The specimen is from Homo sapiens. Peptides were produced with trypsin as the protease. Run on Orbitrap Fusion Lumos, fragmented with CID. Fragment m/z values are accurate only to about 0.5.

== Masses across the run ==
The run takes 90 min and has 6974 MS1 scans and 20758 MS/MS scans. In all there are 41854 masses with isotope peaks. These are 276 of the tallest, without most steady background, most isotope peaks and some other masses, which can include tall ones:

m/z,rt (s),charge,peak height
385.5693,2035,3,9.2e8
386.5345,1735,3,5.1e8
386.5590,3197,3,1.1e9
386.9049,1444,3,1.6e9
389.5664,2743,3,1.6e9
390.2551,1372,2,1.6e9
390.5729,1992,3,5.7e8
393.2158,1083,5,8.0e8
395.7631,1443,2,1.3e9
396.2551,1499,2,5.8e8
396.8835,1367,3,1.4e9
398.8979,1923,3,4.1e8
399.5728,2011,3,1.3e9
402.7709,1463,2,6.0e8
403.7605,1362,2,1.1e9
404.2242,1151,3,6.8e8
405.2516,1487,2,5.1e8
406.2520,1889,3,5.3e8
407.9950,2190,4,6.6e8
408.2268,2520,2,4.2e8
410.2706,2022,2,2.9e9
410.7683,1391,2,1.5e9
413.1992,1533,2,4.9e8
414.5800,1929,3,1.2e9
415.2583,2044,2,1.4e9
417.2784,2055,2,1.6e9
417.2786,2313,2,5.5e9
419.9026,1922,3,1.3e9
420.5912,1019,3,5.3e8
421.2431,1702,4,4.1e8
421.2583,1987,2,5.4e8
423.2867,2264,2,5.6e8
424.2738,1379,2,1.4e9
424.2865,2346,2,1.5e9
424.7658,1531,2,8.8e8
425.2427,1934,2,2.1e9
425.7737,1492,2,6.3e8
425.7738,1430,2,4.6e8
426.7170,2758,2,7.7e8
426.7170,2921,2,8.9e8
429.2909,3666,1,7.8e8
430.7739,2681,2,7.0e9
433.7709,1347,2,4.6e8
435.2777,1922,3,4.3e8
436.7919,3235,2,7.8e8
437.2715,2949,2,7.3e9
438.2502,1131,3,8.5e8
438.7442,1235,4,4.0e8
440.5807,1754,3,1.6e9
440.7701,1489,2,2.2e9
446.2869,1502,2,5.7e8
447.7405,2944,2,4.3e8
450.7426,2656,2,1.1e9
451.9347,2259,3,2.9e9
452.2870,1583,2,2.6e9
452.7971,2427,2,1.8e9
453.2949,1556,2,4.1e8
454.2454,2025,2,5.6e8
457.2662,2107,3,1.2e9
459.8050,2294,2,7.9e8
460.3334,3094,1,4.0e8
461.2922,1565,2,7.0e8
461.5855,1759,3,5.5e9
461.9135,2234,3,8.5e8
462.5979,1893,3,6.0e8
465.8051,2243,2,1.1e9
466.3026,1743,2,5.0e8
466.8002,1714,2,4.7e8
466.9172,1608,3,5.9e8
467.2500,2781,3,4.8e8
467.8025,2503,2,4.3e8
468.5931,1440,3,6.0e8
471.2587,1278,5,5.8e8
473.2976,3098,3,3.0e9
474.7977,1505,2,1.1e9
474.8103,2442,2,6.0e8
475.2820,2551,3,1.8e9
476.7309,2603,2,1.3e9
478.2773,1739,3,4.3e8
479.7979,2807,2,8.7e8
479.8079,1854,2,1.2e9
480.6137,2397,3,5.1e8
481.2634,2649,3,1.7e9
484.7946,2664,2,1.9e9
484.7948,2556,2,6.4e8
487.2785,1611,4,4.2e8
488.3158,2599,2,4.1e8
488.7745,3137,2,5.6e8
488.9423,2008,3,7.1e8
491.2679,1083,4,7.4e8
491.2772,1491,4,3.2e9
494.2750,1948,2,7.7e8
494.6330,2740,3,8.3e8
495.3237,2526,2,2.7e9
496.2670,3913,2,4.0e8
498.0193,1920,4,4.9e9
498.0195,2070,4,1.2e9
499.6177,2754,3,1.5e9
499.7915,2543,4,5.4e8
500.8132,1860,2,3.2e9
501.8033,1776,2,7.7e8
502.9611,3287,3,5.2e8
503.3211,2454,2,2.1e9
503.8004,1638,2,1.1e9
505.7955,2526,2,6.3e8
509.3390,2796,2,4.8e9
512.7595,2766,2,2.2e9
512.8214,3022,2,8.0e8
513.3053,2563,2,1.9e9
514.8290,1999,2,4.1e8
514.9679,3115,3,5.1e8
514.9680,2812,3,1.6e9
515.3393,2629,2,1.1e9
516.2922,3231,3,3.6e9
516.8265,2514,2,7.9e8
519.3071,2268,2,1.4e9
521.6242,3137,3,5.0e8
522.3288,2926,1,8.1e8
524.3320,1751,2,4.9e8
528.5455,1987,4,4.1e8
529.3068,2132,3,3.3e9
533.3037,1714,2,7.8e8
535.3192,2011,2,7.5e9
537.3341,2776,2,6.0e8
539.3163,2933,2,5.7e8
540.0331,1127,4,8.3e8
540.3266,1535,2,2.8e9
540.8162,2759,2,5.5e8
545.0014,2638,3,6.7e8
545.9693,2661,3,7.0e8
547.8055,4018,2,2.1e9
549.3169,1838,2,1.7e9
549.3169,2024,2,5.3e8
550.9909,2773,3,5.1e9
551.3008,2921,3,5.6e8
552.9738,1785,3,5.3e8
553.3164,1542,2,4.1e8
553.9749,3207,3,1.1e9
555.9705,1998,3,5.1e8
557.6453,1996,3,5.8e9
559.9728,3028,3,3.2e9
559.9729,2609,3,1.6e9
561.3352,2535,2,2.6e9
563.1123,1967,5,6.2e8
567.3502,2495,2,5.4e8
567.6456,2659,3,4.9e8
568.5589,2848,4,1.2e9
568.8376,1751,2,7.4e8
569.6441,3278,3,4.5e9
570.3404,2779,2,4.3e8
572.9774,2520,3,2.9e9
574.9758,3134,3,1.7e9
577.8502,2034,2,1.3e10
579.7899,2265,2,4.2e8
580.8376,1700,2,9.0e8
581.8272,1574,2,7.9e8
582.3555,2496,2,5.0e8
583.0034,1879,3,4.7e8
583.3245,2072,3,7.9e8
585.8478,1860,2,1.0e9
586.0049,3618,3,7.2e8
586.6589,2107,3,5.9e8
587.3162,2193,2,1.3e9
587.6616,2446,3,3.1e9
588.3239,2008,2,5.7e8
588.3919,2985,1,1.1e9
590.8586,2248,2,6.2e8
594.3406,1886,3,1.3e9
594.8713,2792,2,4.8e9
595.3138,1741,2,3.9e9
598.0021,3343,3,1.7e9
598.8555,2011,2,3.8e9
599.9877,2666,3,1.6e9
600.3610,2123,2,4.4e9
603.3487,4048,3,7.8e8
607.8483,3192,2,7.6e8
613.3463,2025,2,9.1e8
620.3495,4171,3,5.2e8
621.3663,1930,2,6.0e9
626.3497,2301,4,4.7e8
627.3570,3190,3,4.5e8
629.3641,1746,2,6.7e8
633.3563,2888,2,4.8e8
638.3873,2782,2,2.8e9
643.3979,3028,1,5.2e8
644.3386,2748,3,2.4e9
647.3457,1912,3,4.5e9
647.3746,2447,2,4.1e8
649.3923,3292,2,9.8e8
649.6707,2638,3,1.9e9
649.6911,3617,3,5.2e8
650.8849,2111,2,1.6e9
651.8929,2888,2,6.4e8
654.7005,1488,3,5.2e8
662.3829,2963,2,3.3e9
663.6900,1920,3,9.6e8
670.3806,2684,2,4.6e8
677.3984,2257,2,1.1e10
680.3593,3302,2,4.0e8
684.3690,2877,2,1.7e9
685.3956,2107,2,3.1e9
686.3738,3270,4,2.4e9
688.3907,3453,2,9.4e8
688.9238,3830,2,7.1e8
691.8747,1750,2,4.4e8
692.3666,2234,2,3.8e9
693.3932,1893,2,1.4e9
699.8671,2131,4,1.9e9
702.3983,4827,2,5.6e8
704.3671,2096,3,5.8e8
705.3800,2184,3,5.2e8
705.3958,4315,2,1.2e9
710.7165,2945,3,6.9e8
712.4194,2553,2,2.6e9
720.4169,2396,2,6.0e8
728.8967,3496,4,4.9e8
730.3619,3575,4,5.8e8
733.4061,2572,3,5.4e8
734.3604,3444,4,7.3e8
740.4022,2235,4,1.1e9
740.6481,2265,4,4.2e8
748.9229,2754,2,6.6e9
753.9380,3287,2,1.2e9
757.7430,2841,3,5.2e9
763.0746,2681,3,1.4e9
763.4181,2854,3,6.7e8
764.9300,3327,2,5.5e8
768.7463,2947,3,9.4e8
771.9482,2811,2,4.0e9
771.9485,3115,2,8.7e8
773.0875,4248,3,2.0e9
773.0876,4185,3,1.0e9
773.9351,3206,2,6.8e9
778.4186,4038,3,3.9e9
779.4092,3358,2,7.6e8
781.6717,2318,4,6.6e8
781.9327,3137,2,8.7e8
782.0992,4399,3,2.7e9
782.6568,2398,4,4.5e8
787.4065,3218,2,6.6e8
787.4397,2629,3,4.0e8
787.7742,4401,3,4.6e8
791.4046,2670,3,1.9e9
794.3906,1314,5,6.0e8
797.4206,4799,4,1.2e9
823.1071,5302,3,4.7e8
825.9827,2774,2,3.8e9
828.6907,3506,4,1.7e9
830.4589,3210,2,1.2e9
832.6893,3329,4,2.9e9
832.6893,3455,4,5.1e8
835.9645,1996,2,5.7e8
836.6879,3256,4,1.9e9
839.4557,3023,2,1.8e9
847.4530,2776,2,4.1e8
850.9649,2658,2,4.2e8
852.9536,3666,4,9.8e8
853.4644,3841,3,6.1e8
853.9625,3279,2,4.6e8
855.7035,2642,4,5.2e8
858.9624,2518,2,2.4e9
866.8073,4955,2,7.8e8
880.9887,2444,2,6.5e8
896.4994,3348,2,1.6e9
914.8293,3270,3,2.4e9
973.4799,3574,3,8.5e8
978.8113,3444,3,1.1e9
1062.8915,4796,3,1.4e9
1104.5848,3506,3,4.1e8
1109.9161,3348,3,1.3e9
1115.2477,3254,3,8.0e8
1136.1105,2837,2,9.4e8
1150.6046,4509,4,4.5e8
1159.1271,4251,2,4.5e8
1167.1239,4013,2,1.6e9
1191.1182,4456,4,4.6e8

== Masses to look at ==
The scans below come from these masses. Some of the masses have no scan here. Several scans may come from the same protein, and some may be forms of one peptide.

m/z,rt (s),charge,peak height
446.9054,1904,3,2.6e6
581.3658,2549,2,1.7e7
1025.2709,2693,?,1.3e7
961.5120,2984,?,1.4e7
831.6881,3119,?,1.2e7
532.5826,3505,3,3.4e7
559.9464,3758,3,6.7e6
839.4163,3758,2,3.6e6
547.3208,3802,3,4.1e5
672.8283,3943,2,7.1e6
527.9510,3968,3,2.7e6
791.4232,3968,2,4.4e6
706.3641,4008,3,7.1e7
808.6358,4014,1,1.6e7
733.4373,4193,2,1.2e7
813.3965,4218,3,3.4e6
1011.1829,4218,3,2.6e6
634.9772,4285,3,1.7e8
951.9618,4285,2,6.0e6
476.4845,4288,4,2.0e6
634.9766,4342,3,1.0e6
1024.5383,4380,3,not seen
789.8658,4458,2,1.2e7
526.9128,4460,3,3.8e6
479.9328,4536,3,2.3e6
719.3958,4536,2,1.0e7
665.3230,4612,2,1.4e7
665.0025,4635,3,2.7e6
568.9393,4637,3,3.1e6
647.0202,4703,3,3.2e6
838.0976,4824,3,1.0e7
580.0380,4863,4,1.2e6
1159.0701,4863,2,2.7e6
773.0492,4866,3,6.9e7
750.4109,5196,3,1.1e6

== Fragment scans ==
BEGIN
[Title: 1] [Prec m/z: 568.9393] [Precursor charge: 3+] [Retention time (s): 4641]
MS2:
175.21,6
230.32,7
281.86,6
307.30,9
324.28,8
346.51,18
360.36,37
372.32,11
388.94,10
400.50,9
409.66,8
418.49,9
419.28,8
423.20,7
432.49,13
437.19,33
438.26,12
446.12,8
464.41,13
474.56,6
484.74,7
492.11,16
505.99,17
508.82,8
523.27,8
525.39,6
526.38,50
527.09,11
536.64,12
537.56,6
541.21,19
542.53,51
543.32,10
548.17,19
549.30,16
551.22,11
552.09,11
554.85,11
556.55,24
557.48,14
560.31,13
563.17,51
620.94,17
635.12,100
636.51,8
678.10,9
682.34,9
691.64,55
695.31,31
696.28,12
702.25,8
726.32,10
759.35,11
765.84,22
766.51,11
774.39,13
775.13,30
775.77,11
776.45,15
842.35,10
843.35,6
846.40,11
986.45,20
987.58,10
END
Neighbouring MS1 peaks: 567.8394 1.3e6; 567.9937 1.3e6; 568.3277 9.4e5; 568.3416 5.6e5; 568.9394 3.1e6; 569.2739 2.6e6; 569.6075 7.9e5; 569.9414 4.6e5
Peak labels:
y(1) 175.21
y(2) 324.28
b(4)++ 360.36
b(5)++ 388.94
b(6)-H2O++ 423.20
b(6)++ 432.49
y(3) 437.19
y(3) iso1 438.26
y(8)-H2O++ 484.74
b(7)++ 505.99
y(4)-H2O 548.17
precursor-H2O+++ 563.17
b(9)++ 635.12
b(10)++ 691.64
y(5) 695.31
y(5) iso1 696.28
b(4)-NH3 702.25
b(5)-NH3 759.35
b(11)++ 765.84
b(5) 776.45
y(6) 842.35
y(6) iso1 843.35
y(8) 986.45
y(8) iso1 987.58
Suggested sequence: [+229.1629]-RGFEGSFEELC[+45.9877]R - 99%
From: Long-chain-fatty-acid--CoA ligase 1 (ACSL1, P33121)

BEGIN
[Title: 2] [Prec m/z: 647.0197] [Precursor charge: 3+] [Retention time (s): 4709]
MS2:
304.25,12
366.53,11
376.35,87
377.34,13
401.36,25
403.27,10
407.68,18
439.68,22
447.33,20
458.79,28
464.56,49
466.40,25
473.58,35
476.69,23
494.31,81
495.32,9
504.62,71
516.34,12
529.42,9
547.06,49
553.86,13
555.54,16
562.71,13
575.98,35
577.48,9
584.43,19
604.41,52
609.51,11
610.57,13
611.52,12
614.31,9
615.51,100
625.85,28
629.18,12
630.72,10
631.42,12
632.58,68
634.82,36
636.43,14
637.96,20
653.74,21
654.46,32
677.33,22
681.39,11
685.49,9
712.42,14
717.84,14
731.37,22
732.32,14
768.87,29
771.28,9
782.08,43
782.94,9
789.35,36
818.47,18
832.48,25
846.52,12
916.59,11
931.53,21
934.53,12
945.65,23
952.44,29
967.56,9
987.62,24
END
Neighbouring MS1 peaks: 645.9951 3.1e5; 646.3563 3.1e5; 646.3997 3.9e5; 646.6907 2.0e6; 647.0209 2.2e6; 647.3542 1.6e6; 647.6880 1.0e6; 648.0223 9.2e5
Peak labels:
y(2) 304.25
y(3) 403.27
y(8)++ 476.69
b(7)++ 494.31
y(4) 516.34
b(3) 555.54
b(8)++ 575.98
b(9)++ 604.41
b(4)-H2O 636.43
b(4) 654.46
b(11)++ 712.42
b(12)++ 768.87
y(7) 789.35
b(13)++ 818.47
b(6) 916.59
y(8) 952.44
b(7) 987.62
Suggested sequence: [+229.1629]-IIVVM[+15.9949]DAYGSELVER - 90%
From: Long-chain-fatty-acid--CoA ligase 1 (ACSL1, P33121)

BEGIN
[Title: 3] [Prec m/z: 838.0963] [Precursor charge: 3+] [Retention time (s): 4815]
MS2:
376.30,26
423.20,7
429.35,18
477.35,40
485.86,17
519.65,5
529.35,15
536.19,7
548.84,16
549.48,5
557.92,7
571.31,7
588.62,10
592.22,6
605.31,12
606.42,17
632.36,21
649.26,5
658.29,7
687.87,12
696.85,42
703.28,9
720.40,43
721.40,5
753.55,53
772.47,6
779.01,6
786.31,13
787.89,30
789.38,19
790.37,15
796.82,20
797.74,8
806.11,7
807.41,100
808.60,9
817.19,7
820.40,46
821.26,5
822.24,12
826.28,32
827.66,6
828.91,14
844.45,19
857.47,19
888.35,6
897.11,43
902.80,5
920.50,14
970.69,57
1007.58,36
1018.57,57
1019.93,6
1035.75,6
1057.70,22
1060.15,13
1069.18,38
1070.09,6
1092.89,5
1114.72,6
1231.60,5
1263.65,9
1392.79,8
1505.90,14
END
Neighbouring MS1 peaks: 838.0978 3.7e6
Peak labels:
y(1) 376.30
b(7)++ 429.35
y(2) 477.35
b(8)++ 485.86
b(9)++ 529.35
b(10)-H2O++ 548.84
b(10)++ 557.92
b(4) 571.31
y(3) 606.42
b(11)++ 632.36
b(5) 658.29
b(12)-H2O++ 687.87
b(12)++ 696.85
y(4) 720.40
y(4) iso1 721.40
b(13)++ 753.55
b(6) 786.31
b(14)-H2O++ 787.89
y(5)-H2O 789.38
b(14)++ 796.82
y(5) 807.41
y(5) iso1 808.60
y(13)++ 828.91
b(15)-H2O++ 844.45
b(7) 857.47
b(16)++ 897.11
y(6) 920.50
b(8) 970.69
y(7) 1007.58
b(18)++ 1018.57
b(9) 1057.70
b(19)-H2O++ 1060.15
b(19)++ 1069.18
b(10) 1114.72
b(11) 1263.65
b(12) 1392.79
b(13) 1505.90
Suggested sequence: [+229.1629]-AAQASQALSGC[+45.9877]EISISNETK[+229.1629] - 99%
From: Dolichyl-diphosphooligosaccharide--protein glycosyltransferase subunit 2 (RPN2, P04844)

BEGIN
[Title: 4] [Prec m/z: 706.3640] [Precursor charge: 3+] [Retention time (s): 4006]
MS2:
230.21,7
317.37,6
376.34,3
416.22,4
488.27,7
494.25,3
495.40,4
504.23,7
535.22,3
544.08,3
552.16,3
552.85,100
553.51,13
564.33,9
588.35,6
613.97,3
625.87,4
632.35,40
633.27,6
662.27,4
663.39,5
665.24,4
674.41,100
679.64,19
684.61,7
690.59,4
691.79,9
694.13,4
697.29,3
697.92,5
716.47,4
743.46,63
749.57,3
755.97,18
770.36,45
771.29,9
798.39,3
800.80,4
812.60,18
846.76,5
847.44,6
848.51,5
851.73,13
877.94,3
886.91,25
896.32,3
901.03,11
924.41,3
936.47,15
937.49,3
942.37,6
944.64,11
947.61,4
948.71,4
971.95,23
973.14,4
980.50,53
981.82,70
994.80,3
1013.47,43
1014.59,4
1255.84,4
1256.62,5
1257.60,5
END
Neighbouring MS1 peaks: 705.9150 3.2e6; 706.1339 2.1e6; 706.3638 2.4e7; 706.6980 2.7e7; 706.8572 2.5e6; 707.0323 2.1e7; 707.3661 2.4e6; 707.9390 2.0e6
Peak labels:
b(2) 416.22
y(4) 494.25
b(5)++ 495.40
b(6)++ 552.85
b(7)++ 588.35
b(4) 632.35
b(4) iso1 633.27
b(9)++ 674.41
y(11)++ 743.46
b(10)++ 755.97
y(6) 770.36
y(6) iso1 771.29
y(12)++ 800.80
b(11)++ 812.60
y(13)++ 851.73
b(12)++ 886.91
y(14)++ 901.03
b(13)++ 936.47
y(8) 942.37
b(14)++ 971.95
y(9) 1013.47
y(9) iso1 1014.59
Suggested sequence: [+229.1629]-SVTDK[+229.1629]DAGDYLC[+45.9877]VAR - 99%
From: Matrix-remodeling-associated protein 5 (MXRA5, Q9NR99)

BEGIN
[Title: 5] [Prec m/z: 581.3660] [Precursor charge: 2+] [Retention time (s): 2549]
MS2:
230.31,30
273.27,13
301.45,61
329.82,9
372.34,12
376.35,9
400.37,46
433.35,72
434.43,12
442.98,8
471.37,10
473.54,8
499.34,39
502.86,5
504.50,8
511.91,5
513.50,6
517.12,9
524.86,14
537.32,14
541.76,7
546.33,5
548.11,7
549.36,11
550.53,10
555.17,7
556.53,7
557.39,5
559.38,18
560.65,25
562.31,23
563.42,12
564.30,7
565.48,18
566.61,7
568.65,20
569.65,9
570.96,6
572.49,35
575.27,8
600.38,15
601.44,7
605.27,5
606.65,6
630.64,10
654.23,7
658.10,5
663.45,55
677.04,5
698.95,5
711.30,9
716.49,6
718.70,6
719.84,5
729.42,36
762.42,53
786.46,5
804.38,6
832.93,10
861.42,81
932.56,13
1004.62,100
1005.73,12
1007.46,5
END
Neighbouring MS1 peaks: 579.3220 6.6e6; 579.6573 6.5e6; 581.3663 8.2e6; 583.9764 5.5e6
Peak labels:
a(1) 273.27
a(2) 372.34
y(1) 376.35
b(2) 400.37
y(2) 433.35
y(2) iso1 434.43
a(3) 471.37
b(3) 499.34
y(3) 562.31
precursor-H2O++ 572.49
b(4) 600.38
b(4) iso1 601.44
y(4) 663.45
b(5) 729.42
y(5) 762.42
b(6) 786.46
y(6) 861.42
Suggested sequence: [+229.1629]-AVVTEGK[+229.1629] - 95%
From: Calsyntenin-2 (CLSTN2, Q9H4D0)

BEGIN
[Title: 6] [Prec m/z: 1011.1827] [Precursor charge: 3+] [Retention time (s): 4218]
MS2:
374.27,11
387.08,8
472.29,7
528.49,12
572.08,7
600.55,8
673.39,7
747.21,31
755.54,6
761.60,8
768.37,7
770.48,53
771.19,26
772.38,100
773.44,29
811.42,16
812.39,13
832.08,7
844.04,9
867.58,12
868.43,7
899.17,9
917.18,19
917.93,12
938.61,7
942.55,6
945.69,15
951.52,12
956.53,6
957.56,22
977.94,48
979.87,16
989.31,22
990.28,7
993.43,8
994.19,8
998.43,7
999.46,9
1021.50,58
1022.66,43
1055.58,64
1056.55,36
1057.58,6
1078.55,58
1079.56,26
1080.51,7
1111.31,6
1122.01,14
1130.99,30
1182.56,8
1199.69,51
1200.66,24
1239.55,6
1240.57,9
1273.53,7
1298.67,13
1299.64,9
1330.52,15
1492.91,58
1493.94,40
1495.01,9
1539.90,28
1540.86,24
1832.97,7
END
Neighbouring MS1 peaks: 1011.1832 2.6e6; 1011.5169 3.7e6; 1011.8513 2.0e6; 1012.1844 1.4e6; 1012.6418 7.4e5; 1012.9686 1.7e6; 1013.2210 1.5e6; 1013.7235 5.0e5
Peak labels:
b(2) 374.27
y(10)++ 528.49
y(11)++ 572.08
y(12)++ 600.55
b(13)++ 673.39
b(14)++ 747.21
y(16)-H2O++ 761.60
y(16)++ 770.48
y(7) 772.38
y(7) iso1 773.44
b(7) 811.42
b(16)++ 832.08
y(17)++ 844.04
b(17)++ or y(8)-H2O 867.58
b(18)++ 917.18
y(9) 942.55
b(19)++ 945.69
y(20)++ 977.94
b(20)-H2O++ 979.87
b(20)++ 989.31
b(9) 1021.50
b(9) iso1 1022.66
y(10) 1055.58
y(10) iso1 1056.55
b(10) 1078.55
b(10) iso1 1079.56
y(23)++ 1111.31
b(23)++ 1130.99
y(12)-NH3 1182.56
y(12) 1199.69
y(12) iso1 1200.66
y(27)++ 1273.53
y(13) 1298.67
y(13) iso1 1299.64
b(14) 1492.91
b(14) iso1 1493.94
y(16) 1539.90
y(16) iso1 1540.86
b(18) 1832.97
Suggested sequence: [+229.1629]-GSP[+15.9949]GPP[+15.9949]GPIGPP[+15.9949]GFP[+15.9949]GAVGSP[+15.9949]GLP[+15.9949]GLQGER - 30%
From: Collagen alpha-1(XVI) chain (COL16A1, Q07092), if the peptide is right

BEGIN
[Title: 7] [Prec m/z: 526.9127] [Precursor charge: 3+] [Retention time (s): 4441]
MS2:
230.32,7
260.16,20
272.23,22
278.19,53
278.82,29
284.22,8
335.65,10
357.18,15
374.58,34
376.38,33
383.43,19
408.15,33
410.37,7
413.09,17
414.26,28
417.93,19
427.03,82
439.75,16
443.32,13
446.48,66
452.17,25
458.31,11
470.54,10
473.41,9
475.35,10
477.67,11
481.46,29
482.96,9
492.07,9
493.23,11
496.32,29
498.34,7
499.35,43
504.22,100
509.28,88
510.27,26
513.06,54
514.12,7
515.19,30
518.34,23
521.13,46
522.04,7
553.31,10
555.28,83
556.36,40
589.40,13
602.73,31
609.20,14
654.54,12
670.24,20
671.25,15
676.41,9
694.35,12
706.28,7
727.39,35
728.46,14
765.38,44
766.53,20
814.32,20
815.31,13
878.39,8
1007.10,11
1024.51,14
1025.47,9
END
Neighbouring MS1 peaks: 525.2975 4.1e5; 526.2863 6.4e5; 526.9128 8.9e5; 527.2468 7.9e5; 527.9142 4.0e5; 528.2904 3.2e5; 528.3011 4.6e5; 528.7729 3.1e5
Peak labels:
y(2) 272.23
y(4)++ 278.19
y(5)++ 335.65
y(7)++ 408.15
b(6)-H2O++ 417.93
b(6)++ 427.03
y(8)++ 443.32
b(7)-H2O++ 446.48
y(3) or b(2) 458.31
b(8)++ 513.06
precursor-H2O+++ 521.13
y(4) 555.28
y(4) iso1 556.36
b(10)++ 654.54
y(5) 670.24
b(4)-H2O 676.41
b(4) 694.35
y(6) 727.39
y(6) iso1 728.46
b(5) 765.38
b(5) iso1 766.53
y(7) 814.32
y(7) iso1 815.31
b(8) 1024.51
b(8) iso1 1025.47
Suggested sequence: [+229.1629]-LDC[+45.9877]SASGDPWPR - 99%
From: Matrix-remodeling-associated protein 5 (MXRA5, Q9NR99)

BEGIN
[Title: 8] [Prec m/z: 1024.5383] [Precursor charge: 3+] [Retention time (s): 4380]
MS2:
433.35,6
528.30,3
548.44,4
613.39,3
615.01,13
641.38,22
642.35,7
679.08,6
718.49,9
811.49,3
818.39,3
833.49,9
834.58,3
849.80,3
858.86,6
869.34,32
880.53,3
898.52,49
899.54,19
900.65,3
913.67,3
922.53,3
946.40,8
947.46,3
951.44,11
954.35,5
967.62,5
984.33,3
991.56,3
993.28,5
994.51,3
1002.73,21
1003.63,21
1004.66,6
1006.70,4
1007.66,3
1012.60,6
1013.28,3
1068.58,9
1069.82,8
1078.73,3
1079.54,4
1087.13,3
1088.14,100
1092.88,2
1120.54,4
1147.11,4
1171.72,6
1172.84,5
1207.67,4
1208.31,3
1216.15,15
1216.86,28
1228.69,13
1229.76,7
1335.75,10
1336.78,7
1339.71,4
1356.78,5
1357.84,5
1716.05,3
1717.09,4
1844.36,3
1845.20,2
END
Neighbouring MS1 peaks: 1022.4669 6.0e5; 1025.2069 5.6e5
Peak labels:
y(2) 433.35
b(4) 528.30
y(3) 548.44
a(5) 613.39
y(11)++ 615.01
b(5) 641.38
b(5) iso1 642.35
y(12)++ 679.08
y(5) 718.49
b(7) 811.49
y(6) 833.49
y(6) iso1 834.58
y(16)++ 869.34
b(8)-H2O 880.53
b(8) 898.52
b(8) iso1 899.54
b(18)-H2O++ 913.67
b(18)++ 922.53
y(7) 946.40
y(7) iso1 947.46
b(19)++ 951.44
y(19)++ 1002.73
y(8) 1003.63
y(8) iso1 1004.66
b(10) 1068.58
y(21)-H2O++ 1078.73
y(10) 1171.72
y(10) iso1 1172.84
y(24)++ 1216.15
y(11) 1228.69
y(11) iso1 1229.76
b(13) 1335.75
b(13) iso1 1336.78
y(12) 1356.78
y(12) iso1 1357.84
b(17) 1716.05
Suggested sequence: [+229.1629]-GPSGLP[+15.9949]GSP[+15.9949]GPP[+15.9949]GPP[+15.9949]GIQGPAGLDGLDGK[+229.1629] - 65%
From: Collagen alpha-1(XVI) chain (COL16A1, Q07092), if the peptide is right

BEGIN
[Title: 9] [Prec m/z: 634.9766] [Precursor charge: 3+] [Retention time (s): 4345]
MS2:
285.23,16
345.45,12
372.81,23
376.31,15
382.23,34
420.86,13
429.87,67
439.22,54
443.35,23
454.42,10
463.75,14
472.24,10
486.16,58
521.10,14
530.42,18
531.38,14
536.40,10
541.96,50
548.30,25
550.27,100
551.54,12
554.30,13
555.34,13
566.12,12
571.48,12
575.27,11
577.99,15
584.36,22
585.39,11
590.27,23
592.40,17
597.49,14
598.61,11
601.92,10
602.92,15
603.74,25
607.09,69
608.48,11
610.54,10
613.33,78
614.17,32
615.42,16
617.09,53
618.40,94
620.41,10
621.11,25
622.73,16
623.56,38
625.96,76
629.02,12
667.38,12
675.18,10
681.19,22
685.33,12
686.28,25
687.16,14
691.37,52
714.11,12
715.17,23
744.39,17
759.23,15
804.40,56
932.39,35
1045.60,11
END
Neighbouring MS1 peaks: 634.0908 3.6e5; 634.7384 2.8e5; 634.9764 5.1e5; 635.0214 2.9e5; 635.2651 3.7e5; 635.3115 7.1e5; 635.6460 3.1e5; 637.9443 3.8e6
Peak labels:
b(4)++ 372.81
b(5)++ 429.87
y(4) 443.35
b(6)++ 486.16
b(7)++ 550.27
b(8)++ or b(3) 607.09
precursor-H2O+++ 629.02
y(6) 691.37
b(4) 744.39
y(7) 804.40
y(8) 932.39
y(9) 1045.60
Suggested sequence: [+229.1629]-DFDHNLQLC[+45.9877]VGNPR - 99%
From: Chymase (CMA1, P23946)

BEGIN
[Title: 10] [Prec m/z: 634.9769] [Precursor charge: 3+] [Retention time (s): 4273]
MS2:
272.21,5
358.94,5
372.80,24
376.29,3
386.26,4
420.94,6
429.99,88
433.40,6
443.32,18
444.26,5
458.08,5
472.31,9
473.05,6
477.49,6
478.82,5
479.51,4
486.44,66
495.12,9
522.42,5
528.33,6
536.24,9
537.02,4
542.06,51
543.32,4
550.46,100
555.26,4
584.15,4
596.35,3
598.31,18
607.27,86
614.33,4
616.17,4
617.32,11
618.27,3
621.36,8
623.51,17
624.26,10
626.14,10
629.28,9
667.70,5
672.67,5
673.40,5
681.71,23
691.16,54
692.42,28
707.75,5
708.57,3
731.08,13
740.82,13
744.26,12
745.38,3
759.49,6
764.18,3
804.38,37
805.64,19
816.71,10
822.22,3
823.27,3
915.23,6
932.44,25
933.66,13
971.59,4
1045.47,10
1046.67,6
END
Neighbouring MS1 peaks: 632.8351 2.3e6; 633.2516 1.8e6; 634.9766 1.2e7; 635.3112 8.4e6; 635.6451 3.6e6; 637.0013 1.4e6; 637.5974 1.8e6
The same precursor as scan 9. Recurring here: that scan's b(5)++, b(6)++, b(7)++, y(4), y(6), y(7), y(8) and y(9).
Peak labels:
y(2) 272.21
b(4)++ 372.80
y(3) 386.26
b(5)++ 429.99
y(4) 443.32
y(4) iso1 444.26
b(6)++ 486.44
b(7)++ 550.46
b(3) 607.27
precursor-H2O+++ 629.28
b(9)++ 681.71
y(6) 691.16
b(10)++ 731.08
b(4) 744.26
b(4) iso1 745.38
b(11)++ 759.49
y(7) 804.38
b(12)++ 816.71
y(8) 932.44
b(6) 971.59
y(9) 1045.47
y(9) iso1 1046.67
Suggested sequence: [+229.1629]-DFDHNLQLC[+45.9877]VGNPR - 99%
From: Chymase (CMA1, P23946)

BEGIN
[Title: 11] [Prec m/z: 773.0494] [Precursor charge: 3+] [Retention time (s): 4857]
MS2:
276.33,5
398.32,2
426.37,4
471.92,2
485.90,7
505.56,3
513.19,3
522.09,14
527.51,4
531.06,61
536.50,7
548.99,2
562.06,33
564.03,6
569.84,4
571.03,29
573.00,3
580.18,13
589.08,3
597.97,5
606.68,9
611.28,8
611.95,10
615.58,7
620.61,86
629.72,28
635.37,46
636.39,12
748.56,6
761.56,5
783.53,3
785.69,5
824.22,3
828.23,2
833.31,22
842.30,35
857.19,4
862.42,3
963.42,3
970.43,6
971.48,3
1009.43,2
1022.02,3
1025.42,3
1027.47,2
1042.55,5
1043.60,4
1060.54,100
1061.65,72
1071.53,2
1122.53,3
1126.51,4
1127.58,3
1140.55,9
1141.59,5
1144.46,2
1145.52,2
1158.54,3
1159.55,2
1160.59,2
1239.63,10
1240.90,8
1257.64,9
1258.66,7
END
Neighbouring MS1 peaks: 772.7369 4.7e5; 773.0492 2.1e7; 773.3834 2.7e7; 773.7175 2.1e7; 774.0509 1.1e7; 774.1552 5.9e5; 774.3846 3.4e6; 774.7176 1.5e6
Peak labels:
y(2) 276.33
b(9)++ 485.90
y(9)++ 531.06
b(10)++ 536.50
b(11)-H2O++ 571.03
b(11)++ or y(10)++ 580.18
b(12)-H2O++ 620.61
b(12)++ 629.72
y(5) 635.37
y(5) iso1 636.39
y(6) 748.56
b(15)++ 785.69
b(16)-H2O++ or b(16)-NH3++ 833.31
b(16)++ 842.30
y(7) 862.42
y(8) 963.42
b(9) 970.43
b(9) iso1 971.48
y(9)-H2O 1042.55
y(9) 1060.54
y(9) iso1 1061.65
b(10) 1071.53
b(11)-H2O 1140.55
b(11)-H2O iso1 1141.59
b(11) 1158.54
b(12)-H2O 1239.63
b(12) 1257.64
b(12) iso1 1258.66
Suggested sequence: VVHC[+45.9877]SDLGLTSVPTNIPFDTR - 99%
From: Asporin (ASPN, Q9BXN1)

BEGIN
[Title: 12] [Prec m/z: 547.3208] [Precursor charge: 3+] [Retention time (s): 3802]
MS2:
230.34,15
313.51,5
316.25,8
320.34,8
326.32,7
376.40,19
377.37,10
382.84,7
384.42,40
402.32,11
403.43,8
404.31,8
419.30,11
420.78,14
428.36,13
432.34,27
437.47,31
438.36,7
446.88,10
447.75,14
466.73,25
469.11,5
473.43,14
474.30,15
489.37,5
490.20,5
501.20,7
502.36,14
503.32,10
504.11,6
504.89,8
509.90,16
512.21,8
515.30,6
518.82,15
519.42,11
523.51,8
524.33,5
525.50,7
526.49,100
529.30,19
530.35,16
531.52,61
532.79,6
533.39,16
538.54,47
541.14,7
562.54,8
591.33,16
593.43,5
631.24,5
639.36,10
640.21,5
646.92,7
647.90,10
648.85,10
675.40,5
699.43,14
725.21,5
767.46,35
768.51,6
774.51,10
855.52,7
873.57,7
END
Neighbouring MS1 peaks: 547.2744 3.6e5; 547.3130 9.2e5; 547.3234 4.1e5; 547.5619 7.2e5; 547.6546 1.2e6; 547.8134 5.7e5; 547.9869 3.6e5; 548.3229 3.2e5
Peak labels: no assignments
Suggested sequence: no reliable match

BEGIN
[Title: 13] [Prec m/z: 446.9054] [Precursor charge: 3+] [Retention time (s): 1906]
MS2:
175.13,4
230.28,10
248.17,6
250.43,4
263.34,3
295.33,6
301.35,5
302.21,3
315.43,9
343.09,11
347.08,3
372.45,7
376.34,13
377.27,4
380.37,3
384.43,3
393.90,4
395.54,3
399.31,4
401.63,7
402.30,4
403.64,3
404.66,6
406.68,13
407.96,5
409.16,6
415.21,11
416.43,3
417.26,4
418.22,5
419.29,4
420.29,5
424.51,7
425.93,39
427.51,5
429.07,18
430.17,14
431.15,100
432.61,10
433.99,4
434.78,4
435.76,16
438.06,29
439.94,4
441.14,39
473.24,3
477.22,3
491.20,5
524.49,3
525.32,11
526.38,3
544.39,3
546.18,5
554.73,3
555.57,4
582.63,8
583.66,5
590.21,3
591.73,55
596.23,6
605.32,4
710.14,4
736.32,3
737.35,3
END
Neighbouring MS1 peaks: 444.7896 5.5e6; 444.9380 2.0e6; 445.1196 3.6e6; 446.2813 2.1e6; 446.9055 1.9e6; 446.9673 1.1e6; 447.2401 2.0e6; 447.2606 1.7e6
Peak labels:
b(3)++ 315.43
y(1) 376.34
y(1) iso1 377.27
precursor-H2O+++ 441.14
y(2) 525.32
y(2) iso1 526.38
Suggested sequence: [+229.1629]-RNENAC[+45.9877]K[+229.1629] - 90%
From: Aspartyl/asparaginyl beta-hydroxylase (ASPH, Q12797)

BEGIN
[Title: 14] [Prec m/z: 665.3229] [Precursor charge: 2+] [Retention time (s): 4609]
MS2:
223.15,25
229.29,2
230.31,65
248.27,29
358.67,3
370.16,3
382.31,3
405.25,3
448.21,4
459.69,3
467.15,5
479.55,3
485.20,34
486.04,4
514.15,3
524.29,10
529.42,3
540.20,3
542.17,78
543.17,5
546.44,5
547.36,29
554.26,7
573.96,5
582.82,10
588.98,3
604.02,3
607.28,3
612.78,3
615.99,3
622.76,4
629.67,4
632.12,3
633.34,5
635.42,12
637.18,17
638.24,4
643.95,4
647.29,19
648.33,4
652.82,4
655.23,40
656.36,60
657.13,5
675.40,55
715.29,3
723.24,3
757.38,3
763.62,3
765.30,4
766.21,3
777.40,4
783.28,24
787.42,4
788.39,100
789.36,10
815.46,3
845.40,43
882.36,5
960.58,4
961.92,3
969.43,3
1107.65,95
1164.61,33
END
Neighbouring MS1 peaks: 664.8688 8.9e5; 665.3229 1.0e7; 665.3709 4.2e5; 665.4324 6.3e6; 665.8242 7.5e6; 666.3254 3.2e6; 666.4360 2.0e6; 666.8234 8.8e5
Peak labels:
y(2) 223.15
y(3) 370.16
b(2) 448.21
y(4)-H2O 467.15
y(4) 485.20
y(4) iso1 486.04
b(3)-H2O 529.42
y(5) 542.17
y(5) iso1 543.17
b(3) 547.36
y(6)-H2O 637.18
a(4) 647.29
y(6) 655.23
precursor-H2O++ 656.36
b(4) 675.40
y(7) 783.28
b(5) 788.39
b(5) iso1 789.36
b(6) 845.40
y(8) 882.36
b(7) 960.58
y(9) 969.43
b(8) 1107.65
b(9) 1164.61
Suggested sequence: [+229.1629]-MSVQLGN[+0.9840]FGM[+15.9949] - 99%
From: Asporin (ASPN, Q9BXN1)

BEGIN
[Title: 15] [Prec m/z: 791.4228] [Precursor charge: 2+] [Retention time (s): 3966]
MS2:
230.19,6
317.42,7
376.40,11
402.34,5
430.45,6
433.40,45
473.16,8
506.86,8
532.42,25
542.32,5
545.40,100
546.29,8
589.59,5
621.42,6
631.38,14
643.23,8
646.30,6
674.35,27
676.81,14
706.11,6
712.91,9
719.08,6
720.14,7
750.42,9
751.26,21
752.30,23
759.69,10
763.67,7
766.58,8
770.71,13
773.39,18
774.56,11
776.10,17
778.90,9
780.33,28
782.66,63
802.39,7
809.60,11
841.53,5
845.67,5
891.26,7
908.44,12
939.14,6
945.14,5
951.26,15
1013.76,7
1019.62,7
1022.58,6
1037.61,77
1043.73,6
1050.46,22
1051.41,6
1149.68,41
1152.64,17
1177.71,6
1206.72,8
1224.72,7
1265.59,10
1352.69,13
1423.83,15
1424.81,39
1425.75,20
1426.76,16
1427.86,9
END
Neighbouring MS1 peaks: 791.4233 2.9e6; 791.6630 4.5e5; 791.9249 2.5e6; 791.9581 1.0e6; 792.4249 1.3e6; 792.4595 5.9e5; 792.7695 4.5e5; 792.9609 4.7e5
Peak labels:
b(1) 317.42
y(1) 376.40
a(2) 402.34
b(2) 430.45
y(2) 433.40
y(3) 532.42
b(3) 545.40
b(3) iso1 546.29
y(4) 631.38
a(4) 646.30
b(4) 674.35
y(5) 780.33
precursor-H2O++ 782.66
b(5) 802.39
y(6) 908.44
b(6) 951.26
y(7)-H2O 1019.62
a(7) 1022.58
y(7) 1037.61
b(7) 1050.46
b(7) iso1 1051.41
b(8) 1149.68
y(8) 1152.64
b(9) 1206.72
y(9) 1265.59
Suggested sequence: [+229.1629]-SLDEQC[+45.9877]VVGK[+229.1629] - 99%
From: Phospholipid scramblase 1 (PLSCR1, O15162)

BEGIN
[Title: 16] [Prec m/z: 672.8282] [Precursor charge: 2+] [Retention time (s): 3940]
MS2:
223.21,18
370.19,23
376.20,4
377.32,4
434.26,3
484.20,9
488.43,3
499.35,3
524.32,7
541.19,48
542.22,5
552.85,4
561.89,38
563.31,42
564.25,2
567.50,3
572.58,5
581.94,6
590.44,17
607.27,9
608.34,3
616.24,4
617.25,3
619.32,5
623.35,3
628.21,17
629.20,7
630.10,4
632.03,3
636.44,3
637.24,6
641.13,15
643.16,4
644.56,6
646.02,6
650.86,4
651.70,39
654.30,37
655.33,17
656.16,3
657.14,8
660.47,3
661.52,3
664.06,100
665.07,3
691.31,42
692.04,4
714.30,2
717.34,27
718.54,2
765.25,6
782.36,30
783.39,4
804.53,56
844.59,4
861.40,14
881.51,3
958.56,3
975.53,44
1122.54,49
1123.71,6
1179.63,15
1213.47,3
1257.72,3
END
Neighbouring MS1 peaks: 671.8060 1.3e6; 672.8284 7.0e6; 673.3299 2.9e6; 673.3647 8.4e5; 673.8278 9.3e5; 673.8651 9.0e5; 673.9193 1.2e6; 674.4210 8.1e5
Compared with scan 14, this peptide measures about 15.01 Da heavier. Recurring here: that scan's y(2) and y(3). Moved by the same mass: scan 14's b(7) to 975.53, b(8) to 1122.54, b(9) to 1179.63.
Peak labels:
y(2) 223.21
y(3) 370.19
y(4) 484.20
y(5) 541.19
y(5) iso1 542.22
b(3) 563.31
b(3) iso1 564.25
y(6)-NH3 637.24
y(6) 654.30
y(6) iso1 655.33
precursor-H2O++ 664.06
b(4) 691.31
y(7)-NH3 765.25
y(7) 782.36
y(7) iso1 783.39
b(5) 804.53
b(6)-NH3 844.59
b(6) 861.40
y(8) 881.51
b(7)-NH3 958.56
b(7) 975.53
b(8) 1122.54
b(8) iso1 1123.71
b(9) 1179.63
Suggested sequence: [+229.1629]-M[+15.9949]SVQLGNFGM[+15.9949] - 99%
From: Asporin (ASPN, Q9BXN1)

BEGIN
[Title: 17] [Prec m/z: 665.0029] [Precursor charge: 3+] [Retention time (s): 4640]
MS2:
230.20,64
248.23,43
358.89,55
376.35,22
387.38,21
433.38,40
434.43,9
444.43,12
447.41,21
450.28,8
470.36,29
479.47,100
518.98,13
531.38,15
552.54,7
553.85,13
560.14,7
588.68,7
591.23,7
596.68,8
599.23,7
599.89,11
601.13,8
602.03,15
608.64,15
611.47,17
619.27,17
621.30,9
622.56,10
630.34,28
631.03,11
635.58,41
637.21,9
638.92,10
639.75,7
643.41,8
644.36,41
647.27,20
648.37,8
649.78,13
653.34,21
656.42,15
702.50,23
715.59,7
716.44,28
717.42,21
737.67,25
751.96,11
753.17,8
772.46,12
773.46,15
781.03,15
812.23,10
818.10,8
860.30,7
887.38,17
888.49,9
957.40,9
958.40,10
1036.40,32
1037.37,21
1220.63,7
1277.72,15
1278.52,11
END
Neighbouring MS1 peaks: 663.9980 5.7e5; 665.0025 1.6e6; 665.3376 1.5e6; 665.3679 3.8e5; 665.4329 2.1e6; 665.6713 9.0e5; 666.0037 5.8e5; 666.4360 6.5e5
Peak labels:
y(4)++ or b(1) 358.89
y(1) 376.35
y(5)++ 387.38
y(2) 433.38
y(2) iso1 434.43
y(7)-H2O++ 470.36
y(7)++ 479.47
b(7)++ 518.98
b(3) 531.38
y(8)++ 553.85
y(9)++ 611.47
y(3) 619.27
b(10)-H2O++ 630.34
b(4) 644.36
y(4) 716.44
b(5) 772.46
y(5) 773.46
b(12)++ 781.03
y(13)++ 818.10
y(6) 860.30
b(6) 887.38
b(6) iso1 888.49
y(7) 957.40
b(7) 1036.40
b(7) iso1 1037.37
b(9) 1220.63
b(10) 1277.72
Suggested sequence: [+229.1629]-EATLQDC[+45.9877]PSGPWGK[+229.1629] - 99%
From: CD5 antigen-like (CD5L, O43866)

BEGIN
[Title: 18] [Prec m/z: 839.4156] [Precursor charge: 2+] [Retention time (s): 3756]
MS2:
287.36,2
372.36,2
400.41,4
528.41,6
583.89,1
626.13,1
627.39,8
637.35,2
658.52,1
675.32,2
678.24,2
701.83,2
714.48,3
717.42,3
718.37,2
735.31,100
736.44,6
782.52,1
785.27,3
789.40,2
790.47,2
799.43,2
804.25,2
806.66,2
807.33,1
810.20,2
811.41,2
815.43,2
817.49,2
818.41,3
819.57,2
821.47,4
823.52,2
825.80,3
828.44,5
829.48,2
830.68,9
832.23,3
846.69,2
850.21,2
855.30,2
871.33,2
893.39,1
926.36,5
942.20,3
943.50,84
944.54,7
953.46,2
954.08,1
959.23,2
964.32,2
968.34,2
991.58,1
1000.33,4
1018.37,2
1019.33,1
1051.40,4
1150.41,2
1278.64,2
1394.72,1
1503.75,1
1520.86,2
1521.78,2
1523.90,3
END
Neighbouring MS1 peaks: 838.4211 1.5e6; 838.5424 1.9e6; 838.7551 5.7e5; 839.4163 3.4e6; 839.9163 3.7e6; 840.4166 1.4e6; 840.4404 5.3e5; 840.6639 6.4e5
Peak labels:
a(2) 372.36
b(2) 400.41
b(3) 528.41
b(4) 627.39
y(6) 678.24
b(5) 714.48
y(7)-H2O 717.42
y(7) 735.31
y(7) iso1 736.44
b(6) 828.44
b(6) iso1 829.48
precursor-H2O++ 830.68
y(8)-H2O 832.23
y(8) 850.21
b(7)-NH3 926.36
b(7) 943.50
b(7) iso1 944.54
y(10) 1051.40
y(11) 1150.41
Suggested sequence: [+229.1629]-GIQVSNN[+0.9840]GPC[+45.9877]LGSR - 99%
From: Long-chain-fatty-acid--CoA ligase 1 (ACSL1, P33121)

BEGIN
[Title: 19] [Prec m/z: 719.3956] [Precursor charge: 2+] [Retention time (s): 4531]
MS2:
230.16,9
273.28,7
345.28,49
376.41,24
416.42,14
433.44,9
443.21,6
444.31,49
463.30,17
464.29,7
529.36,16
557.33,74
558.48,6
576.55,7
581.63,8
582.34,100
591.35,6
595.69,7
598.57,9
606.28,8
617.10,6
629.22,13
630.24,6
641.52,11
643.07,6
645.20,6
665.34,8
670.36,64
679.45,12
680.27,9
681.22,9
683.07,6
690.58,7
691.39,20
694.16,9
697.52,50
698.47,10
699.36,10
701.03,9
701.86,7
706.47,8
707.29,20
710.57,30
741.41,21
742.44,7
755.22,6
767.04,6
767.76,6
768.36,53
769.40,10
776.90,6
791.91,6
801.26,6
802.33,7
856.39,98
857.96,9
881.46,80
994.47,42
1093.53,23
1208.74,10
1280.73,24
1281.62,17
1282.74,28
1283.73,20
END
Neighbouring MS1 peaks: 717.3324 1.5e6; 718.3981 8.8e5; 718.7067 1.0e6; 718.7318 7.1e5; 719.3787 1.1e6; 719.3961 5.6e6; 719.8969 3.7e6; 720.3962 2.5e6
Peak labels:
b(1) 345.28
y(1) 376.41
a(2) or y(2)-NH3 416.42
y(2) 433.44
b(2) 444.31
a(3) 529.36
b(3) 557.33
b(3) iso1 558.48
y(3) 582.34
b(4) 670.36
y(4) 697.52
y(4) iso1 698.47
precursor-H2O++ 710.57
b(5) 741.41
b(5) iso1 742.44
y(5) 768.36
y(5) iso1 769.40
b(6) 856.39
y(6) 881.46
y(7) 994.47
y(8) 1093.53
Suggested sequence: [+229.1629]-DVIIADC[+45.9877]GK[+229.1629] - 99%
From: Peptidyl-prolyl cis-trans isomerase B (PPIB, P23284)

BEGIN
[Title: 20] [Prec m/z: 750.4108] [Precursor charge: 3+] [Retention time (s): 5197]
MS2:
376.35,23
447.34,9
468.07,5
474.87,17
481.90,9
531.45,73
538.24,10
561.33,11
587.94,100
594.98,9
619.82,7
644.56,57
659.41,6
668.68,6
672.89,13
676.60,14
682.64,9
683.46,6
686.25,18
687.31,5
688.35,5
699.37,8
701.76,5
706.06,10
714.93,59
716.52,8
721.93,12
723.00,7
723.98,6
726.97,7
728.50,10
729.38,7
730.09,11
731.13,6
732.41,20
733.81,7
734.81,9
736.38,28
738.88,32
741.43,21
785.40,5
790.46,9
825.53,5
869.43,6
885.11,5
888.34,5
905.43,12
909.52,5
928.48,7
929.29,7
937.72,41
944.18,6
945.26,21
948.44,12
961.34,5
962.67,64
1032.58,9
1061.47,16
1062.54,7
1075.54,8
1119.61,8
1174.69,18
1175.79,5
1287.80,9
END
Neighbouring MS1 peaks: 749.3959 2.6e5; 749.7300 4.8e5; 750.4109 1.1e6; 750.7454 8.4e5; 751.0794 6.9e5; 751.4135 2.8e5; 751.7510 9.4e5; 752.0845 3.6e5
Peak labels:
y(1) 376.35
y(2) 447.34
b(7)++ 474.87
y(7)++ 481.90
b(8)++ 531.45
y(8)++ 538.24
y(3) 561.33
b(9)++ 587.94
y(9)++ 594.98
b(10)++ 644.56
y(4)-NH3 659.41
b(11)++ 672.89
y(4) 676.60
b(5) 728.50
b(6) 785.40
y(5) 790.46
y(6) 905.43
b(16)-H2O++ 928.48
b(16)++ 937.72
b(7) 948.44
y(7) 962.67
b(8) 1061.47
b(8) iso1 1062.54
y(8) 1075.54
b(9) 1174.69
b(9) iso1 1175.79
b(10) 1287.80
Suggested sequence: [+229.1629]-NDLGVGYLLIGDNDNAK[+229.1629] - 99%
From: Aspartyl/asparaginyl beta-hydroxylase (ASPH, Q12797)

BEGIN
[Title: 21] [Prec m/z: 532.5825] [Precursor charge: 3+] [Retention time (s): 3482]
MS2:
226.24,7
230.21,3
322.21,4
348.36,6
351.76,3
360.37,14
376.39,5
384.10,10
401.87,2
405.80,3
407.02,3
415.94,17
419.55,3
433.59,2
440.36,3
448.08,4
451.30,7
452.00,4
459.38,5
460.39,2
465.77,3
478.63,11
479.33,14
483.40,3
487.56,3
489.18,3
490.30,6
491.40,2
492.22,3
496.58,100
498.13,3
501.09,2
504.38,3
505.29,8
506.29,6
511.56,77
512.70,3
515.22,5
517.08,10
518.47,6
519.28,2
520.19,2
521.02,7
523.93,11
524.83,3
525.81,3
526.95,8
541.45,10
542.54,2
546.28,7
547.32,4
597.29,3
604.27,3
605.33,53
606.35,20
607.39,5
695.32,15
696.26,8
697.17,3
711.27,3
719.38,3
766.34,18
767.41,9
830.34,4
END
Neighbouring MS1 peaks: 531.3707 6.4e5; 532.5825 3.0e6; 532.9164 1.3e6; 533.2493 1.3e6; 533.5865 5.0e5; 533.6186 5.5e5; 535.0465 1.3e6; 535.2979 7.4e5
Peak labels:
y(2) 322.21
y(6)++ 384.10
b(5)++ 415.94
b(2) 490.30
b(2) iso1 491.40
y(8)++ 496.58
precursor-H2O+++ 526.95
y(4) 546.28
b(3) 605.33
b(3) iso1 606.35
y(5) 695.32
y(5) iso1 696.26
y(6) 766.34
y(6) iso1 767.41
b(5) 830.34
Suggested sequence: [+229.1629]-LM[+15.9949]DPQAC[+45.9877]SHFR - 99%
From: Chymase (CMA1, P23946)

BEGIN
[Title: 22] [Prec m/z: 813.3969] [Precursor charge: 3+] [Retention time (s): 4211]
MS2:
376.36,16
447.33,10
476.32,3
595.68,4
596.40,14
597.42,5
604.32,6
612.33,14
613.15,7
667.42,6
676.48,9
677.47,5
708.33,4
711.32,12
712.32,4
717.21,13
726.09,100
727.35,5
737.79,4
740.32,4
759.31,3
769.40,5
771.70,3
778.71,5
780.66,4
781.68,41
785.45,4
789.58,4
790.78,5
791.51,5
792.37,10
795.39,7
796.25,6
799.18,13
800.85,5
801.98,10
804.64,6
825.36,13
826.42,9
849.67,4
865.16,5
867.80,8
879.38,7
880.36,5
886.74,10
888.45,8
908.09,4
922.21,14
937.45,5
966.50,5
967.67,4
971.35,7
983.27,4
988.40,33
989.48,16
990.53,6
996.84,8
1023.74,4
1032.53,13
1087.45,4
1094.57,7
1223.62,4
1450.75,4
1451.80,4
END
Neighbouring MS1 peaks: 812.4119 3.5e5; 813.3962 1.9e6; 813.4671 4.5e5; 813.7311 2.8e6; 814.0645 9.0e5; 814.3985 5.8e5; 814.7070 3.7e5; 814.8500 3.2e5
Peak labels:
y(1) 376.36
y(2) 447.33
b(2) 476.32
y(3) 596.40
y(3) iso1 597.42
b(3) 604.32
b(9)++ 612.33
b(10)-H2O++ 667.42
b(10)++ 676.48
y(4) 711.32
y(4) iso1 712.32
b(11)++ 726.09
y(5) 825.36
y(5) iso1 826.42
b(6) 879.38
b(6) iso1 880.36
b(14)++ 922.21
b(7) 966.50
b(7) iso1 967.67
y(6) 988.40
y(6) iso1 989.48
y(7) 1087.45
b(8) 1094.57
b(9) 1223.62
b(11) 1450.75
b(11) iso1 1451.80
Suggested sequence: [+229.1629]-VFQSSTSQEQVYNDC[+45.9877]AK[+229.1629] - 99%
From: Kinesin-1 heavy chain (KIF5B, P33176)

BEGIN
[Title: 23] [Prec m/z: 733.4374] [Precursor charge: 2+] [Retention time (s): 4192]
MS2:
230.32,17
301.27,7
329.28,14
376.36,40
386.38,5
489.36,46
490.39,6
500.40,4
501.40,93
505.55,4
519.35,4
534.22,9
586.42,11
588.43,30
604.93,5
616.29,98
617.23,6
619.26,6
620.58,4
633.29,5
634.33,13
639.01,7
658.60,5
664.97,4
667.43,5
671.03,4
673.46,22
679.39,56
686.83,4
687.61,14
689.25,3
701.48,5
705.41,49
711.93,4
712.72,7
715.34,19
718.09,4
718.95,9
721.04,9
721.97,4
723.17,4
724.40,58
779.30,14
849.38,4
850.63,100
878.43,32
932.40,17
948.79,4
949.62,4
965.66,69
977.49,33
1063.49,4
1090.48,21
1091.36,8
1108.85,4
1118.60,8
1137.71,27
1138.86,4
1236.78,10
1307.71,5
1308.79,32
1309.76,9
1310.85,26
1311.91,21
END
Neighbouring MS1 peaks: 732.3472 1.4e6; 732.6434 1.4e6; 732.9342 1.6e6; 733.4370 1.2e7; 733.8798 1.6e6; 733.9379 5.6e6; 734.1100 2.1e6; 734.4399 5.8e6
Peak labels:
a(1) 301.27
b(1) 329.28
y(1) 376.36
b(2) 386.38
y(2) 489.36
y(2) iso1 490.39
b(3) 501.40
y(3) 588.43
b(4) 616.29
b(4) iso1 617.23
y(4) 687.61
precursor-H2O++ 724.40
b(5) 779.30
y(5) 850.63
b(6) 878.43
a(7) 949.62
y(6) 965.66
b(7) 977.49
y(7)-NH3 1063.49
b(8) 1090.48
b(8) iso1 1091.36
y(8) 1137.71
y(8) iso1 1138.86
Suggested sequence: [+229.1629]-VGDDYVVLK[+229.1629] - 99%
From: Matrix-remodeling-associated protein 5 (MXRA5, Q9NR99)

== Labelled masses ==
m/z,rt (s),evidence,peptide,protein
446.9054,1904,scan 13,[+229.1629]-RNENAC[+45.9877]K[+229.1629],ASPH
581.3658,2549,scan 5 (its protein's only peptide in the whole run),[+229.1629]-AVVTEGK[+229.1629],CLSTN2 (rests on one peptide)
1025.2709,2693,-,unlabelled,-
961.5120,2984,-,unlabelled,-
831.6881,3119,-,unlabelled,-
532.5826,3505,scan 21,[+229.1629]-LM[+15.9949]DPQAC[+45.9877]SHFR,CMA1
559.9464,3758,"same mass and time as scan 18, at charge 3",[+229.1629]-GIQVSNN[+0.9840]GPC[+45.9877]LGSR,ACSL1
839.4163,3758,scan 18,[+229.1629]-GIQVSNN[+0.9840]GPC[+45.9877]LGSR,ACSL1
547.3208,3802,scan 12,unlabelled,-
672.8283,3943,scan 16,[+229.1629]-M[+15.9949]SVQLGNFGM[+15.9949],ASPN
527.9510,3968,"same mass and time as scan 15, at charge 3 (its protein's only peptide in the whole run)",[+229.1629]-SLDEQC[+45.9877]VVGK[+229.1629],PLSCR1 (rests on one peptide)
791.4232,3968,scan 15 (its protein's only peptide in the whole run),[+229.1629]-SLDEQC[+45.9877]VVGK[+229.1629],PLSCR1 (rests on one peptide)
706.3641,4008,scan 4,[+229.1629]-SVTDK[+229.1629]DAGDYLC[+45.9877]VAR,MXRA5
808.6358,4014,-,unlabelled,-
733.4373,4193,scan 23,[+229.1629]-VGDDYVVLK[+229.1629],MXRA5
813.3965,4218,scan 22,[+229.1629]-VFQSSTSQEQVYNDC[+45.9877]AK[+229.1629],KIF5B
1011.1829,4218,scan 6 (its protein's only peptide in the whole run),[+229.1629]-GSP[+15.9949]GPP[+15.9949]GPIGPP[+15.9949]GFP[+15.9949]GAVGSP[+15.9949]GLP[+15.9949]GLQGER (only a guess),"COL16A1, if the peptide is right (rests on one peptide)"
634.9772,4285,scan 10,[+229.1629]-DFDHNLQLC[+45.9877]VGNPR,CMA1
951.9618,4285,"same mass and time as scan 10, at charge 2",[+229.1629]-DFDHNLQLC[+45.9877]VGNPR,CMA1
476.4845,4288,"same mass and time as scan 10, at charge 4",[+229.1629]-DFDHNLQLC[+45.9877]VGNPR,CMA1
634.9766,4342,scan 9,[+229.1629]-DFDHNLQLC[+45.9877]VGNPR,CMA1
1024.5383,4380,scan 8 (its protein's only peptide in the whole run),[+229.1629]-GPSGLP[+15.9949]GSP[+15.9949]GPP[+15.9949]GPP[+15.9949]GIQGPAGLDGLDGK[+229.1629] (uncertain),"COL16A1, if the peptide is right (rests on one peptide)"
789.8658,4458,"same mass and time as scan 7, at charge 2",[+229.1629]-LDC[+45.9877]SASGDPWPR,MXRA5
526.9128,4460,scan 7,[+229.1629]-LDC[+45.9877]SASGDPWPR,MXRA5
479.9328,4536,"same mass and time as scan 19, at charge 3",[+229.1629]-DVIIADC[+45.9877]GK[+229.1629],PPIB
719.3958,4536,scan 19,[+229.1629]-DVIIADC[+45.9877]GK[+229.1629],PPIB
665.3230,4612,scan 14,[+229.1629]-MSVQLGN[+0.9840]FGM[+15.9949],ASPN
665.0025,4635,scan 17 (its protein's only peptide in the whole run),[+229.1629]-EATLQDC[+45.9877]PSGPWGK[+229.1629],CD5L (rests on one peptide)
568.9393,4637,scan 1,[+229.1629]-RGFEGSFEELC[+45.9877]R,ACSL1
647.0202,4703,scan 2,[+229.1629]-IIVVM[+15.9949]DAYGSELVER,ACSL1
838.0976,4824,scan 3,[+229.1629]-AAQASQALSGC[+45.9877]EISISNETK[+229.1629],RPN2
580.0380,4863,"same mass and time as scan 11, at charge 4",VVHC[+45.9877]SDLGLTSVPTNIPFDTR,ASPN
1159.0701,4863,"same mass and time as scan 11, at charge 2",VVHC[+45.9877]SDLGLTSVPTNIPFDTR,ASPN
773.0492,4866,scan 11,VVHC[+45.9877]SDLGLTSVPTNIPFDTR,ASPN
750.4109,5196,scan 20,[+229.1629]-NDLGVGYLLIGDNDNAK[+229.1629],ASPH

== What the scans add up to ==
- Scans 1, 2 and 18: 3 peptides of Long-chain-fatty-acid--CoA ligase 1 (ACSL1, P33121). These scans cover residues 99-112, 223-237 and 615-626 of its 698 residues.
- Scans 4, 7 and 23: 3 peptides of Matrix-remodeling-associated protein 5 (MXRA5, Q9NR99). These scans cover residues 2166-2177, 2210-2224 and 2227-2235 of its 2828 residues.
- Scans 9, 10 and 21: 2 peptides of Chymase (CMA1, P23946). These scans cover residues 169-193 of its 247 residues.
- Scans 11, 14 and 16: 2 peptides of Asporin (ASPN, Q9BXN1). These scans cover residues 85-105 and 371-380 of its 380 residues.
- Scans 13 and 20: 2 peptides of Aspartyl/asparaginyl beta-hydroxylase (ASPH, Q12797). These scans cover residues 458-474 and 636-642 of its 758 residues.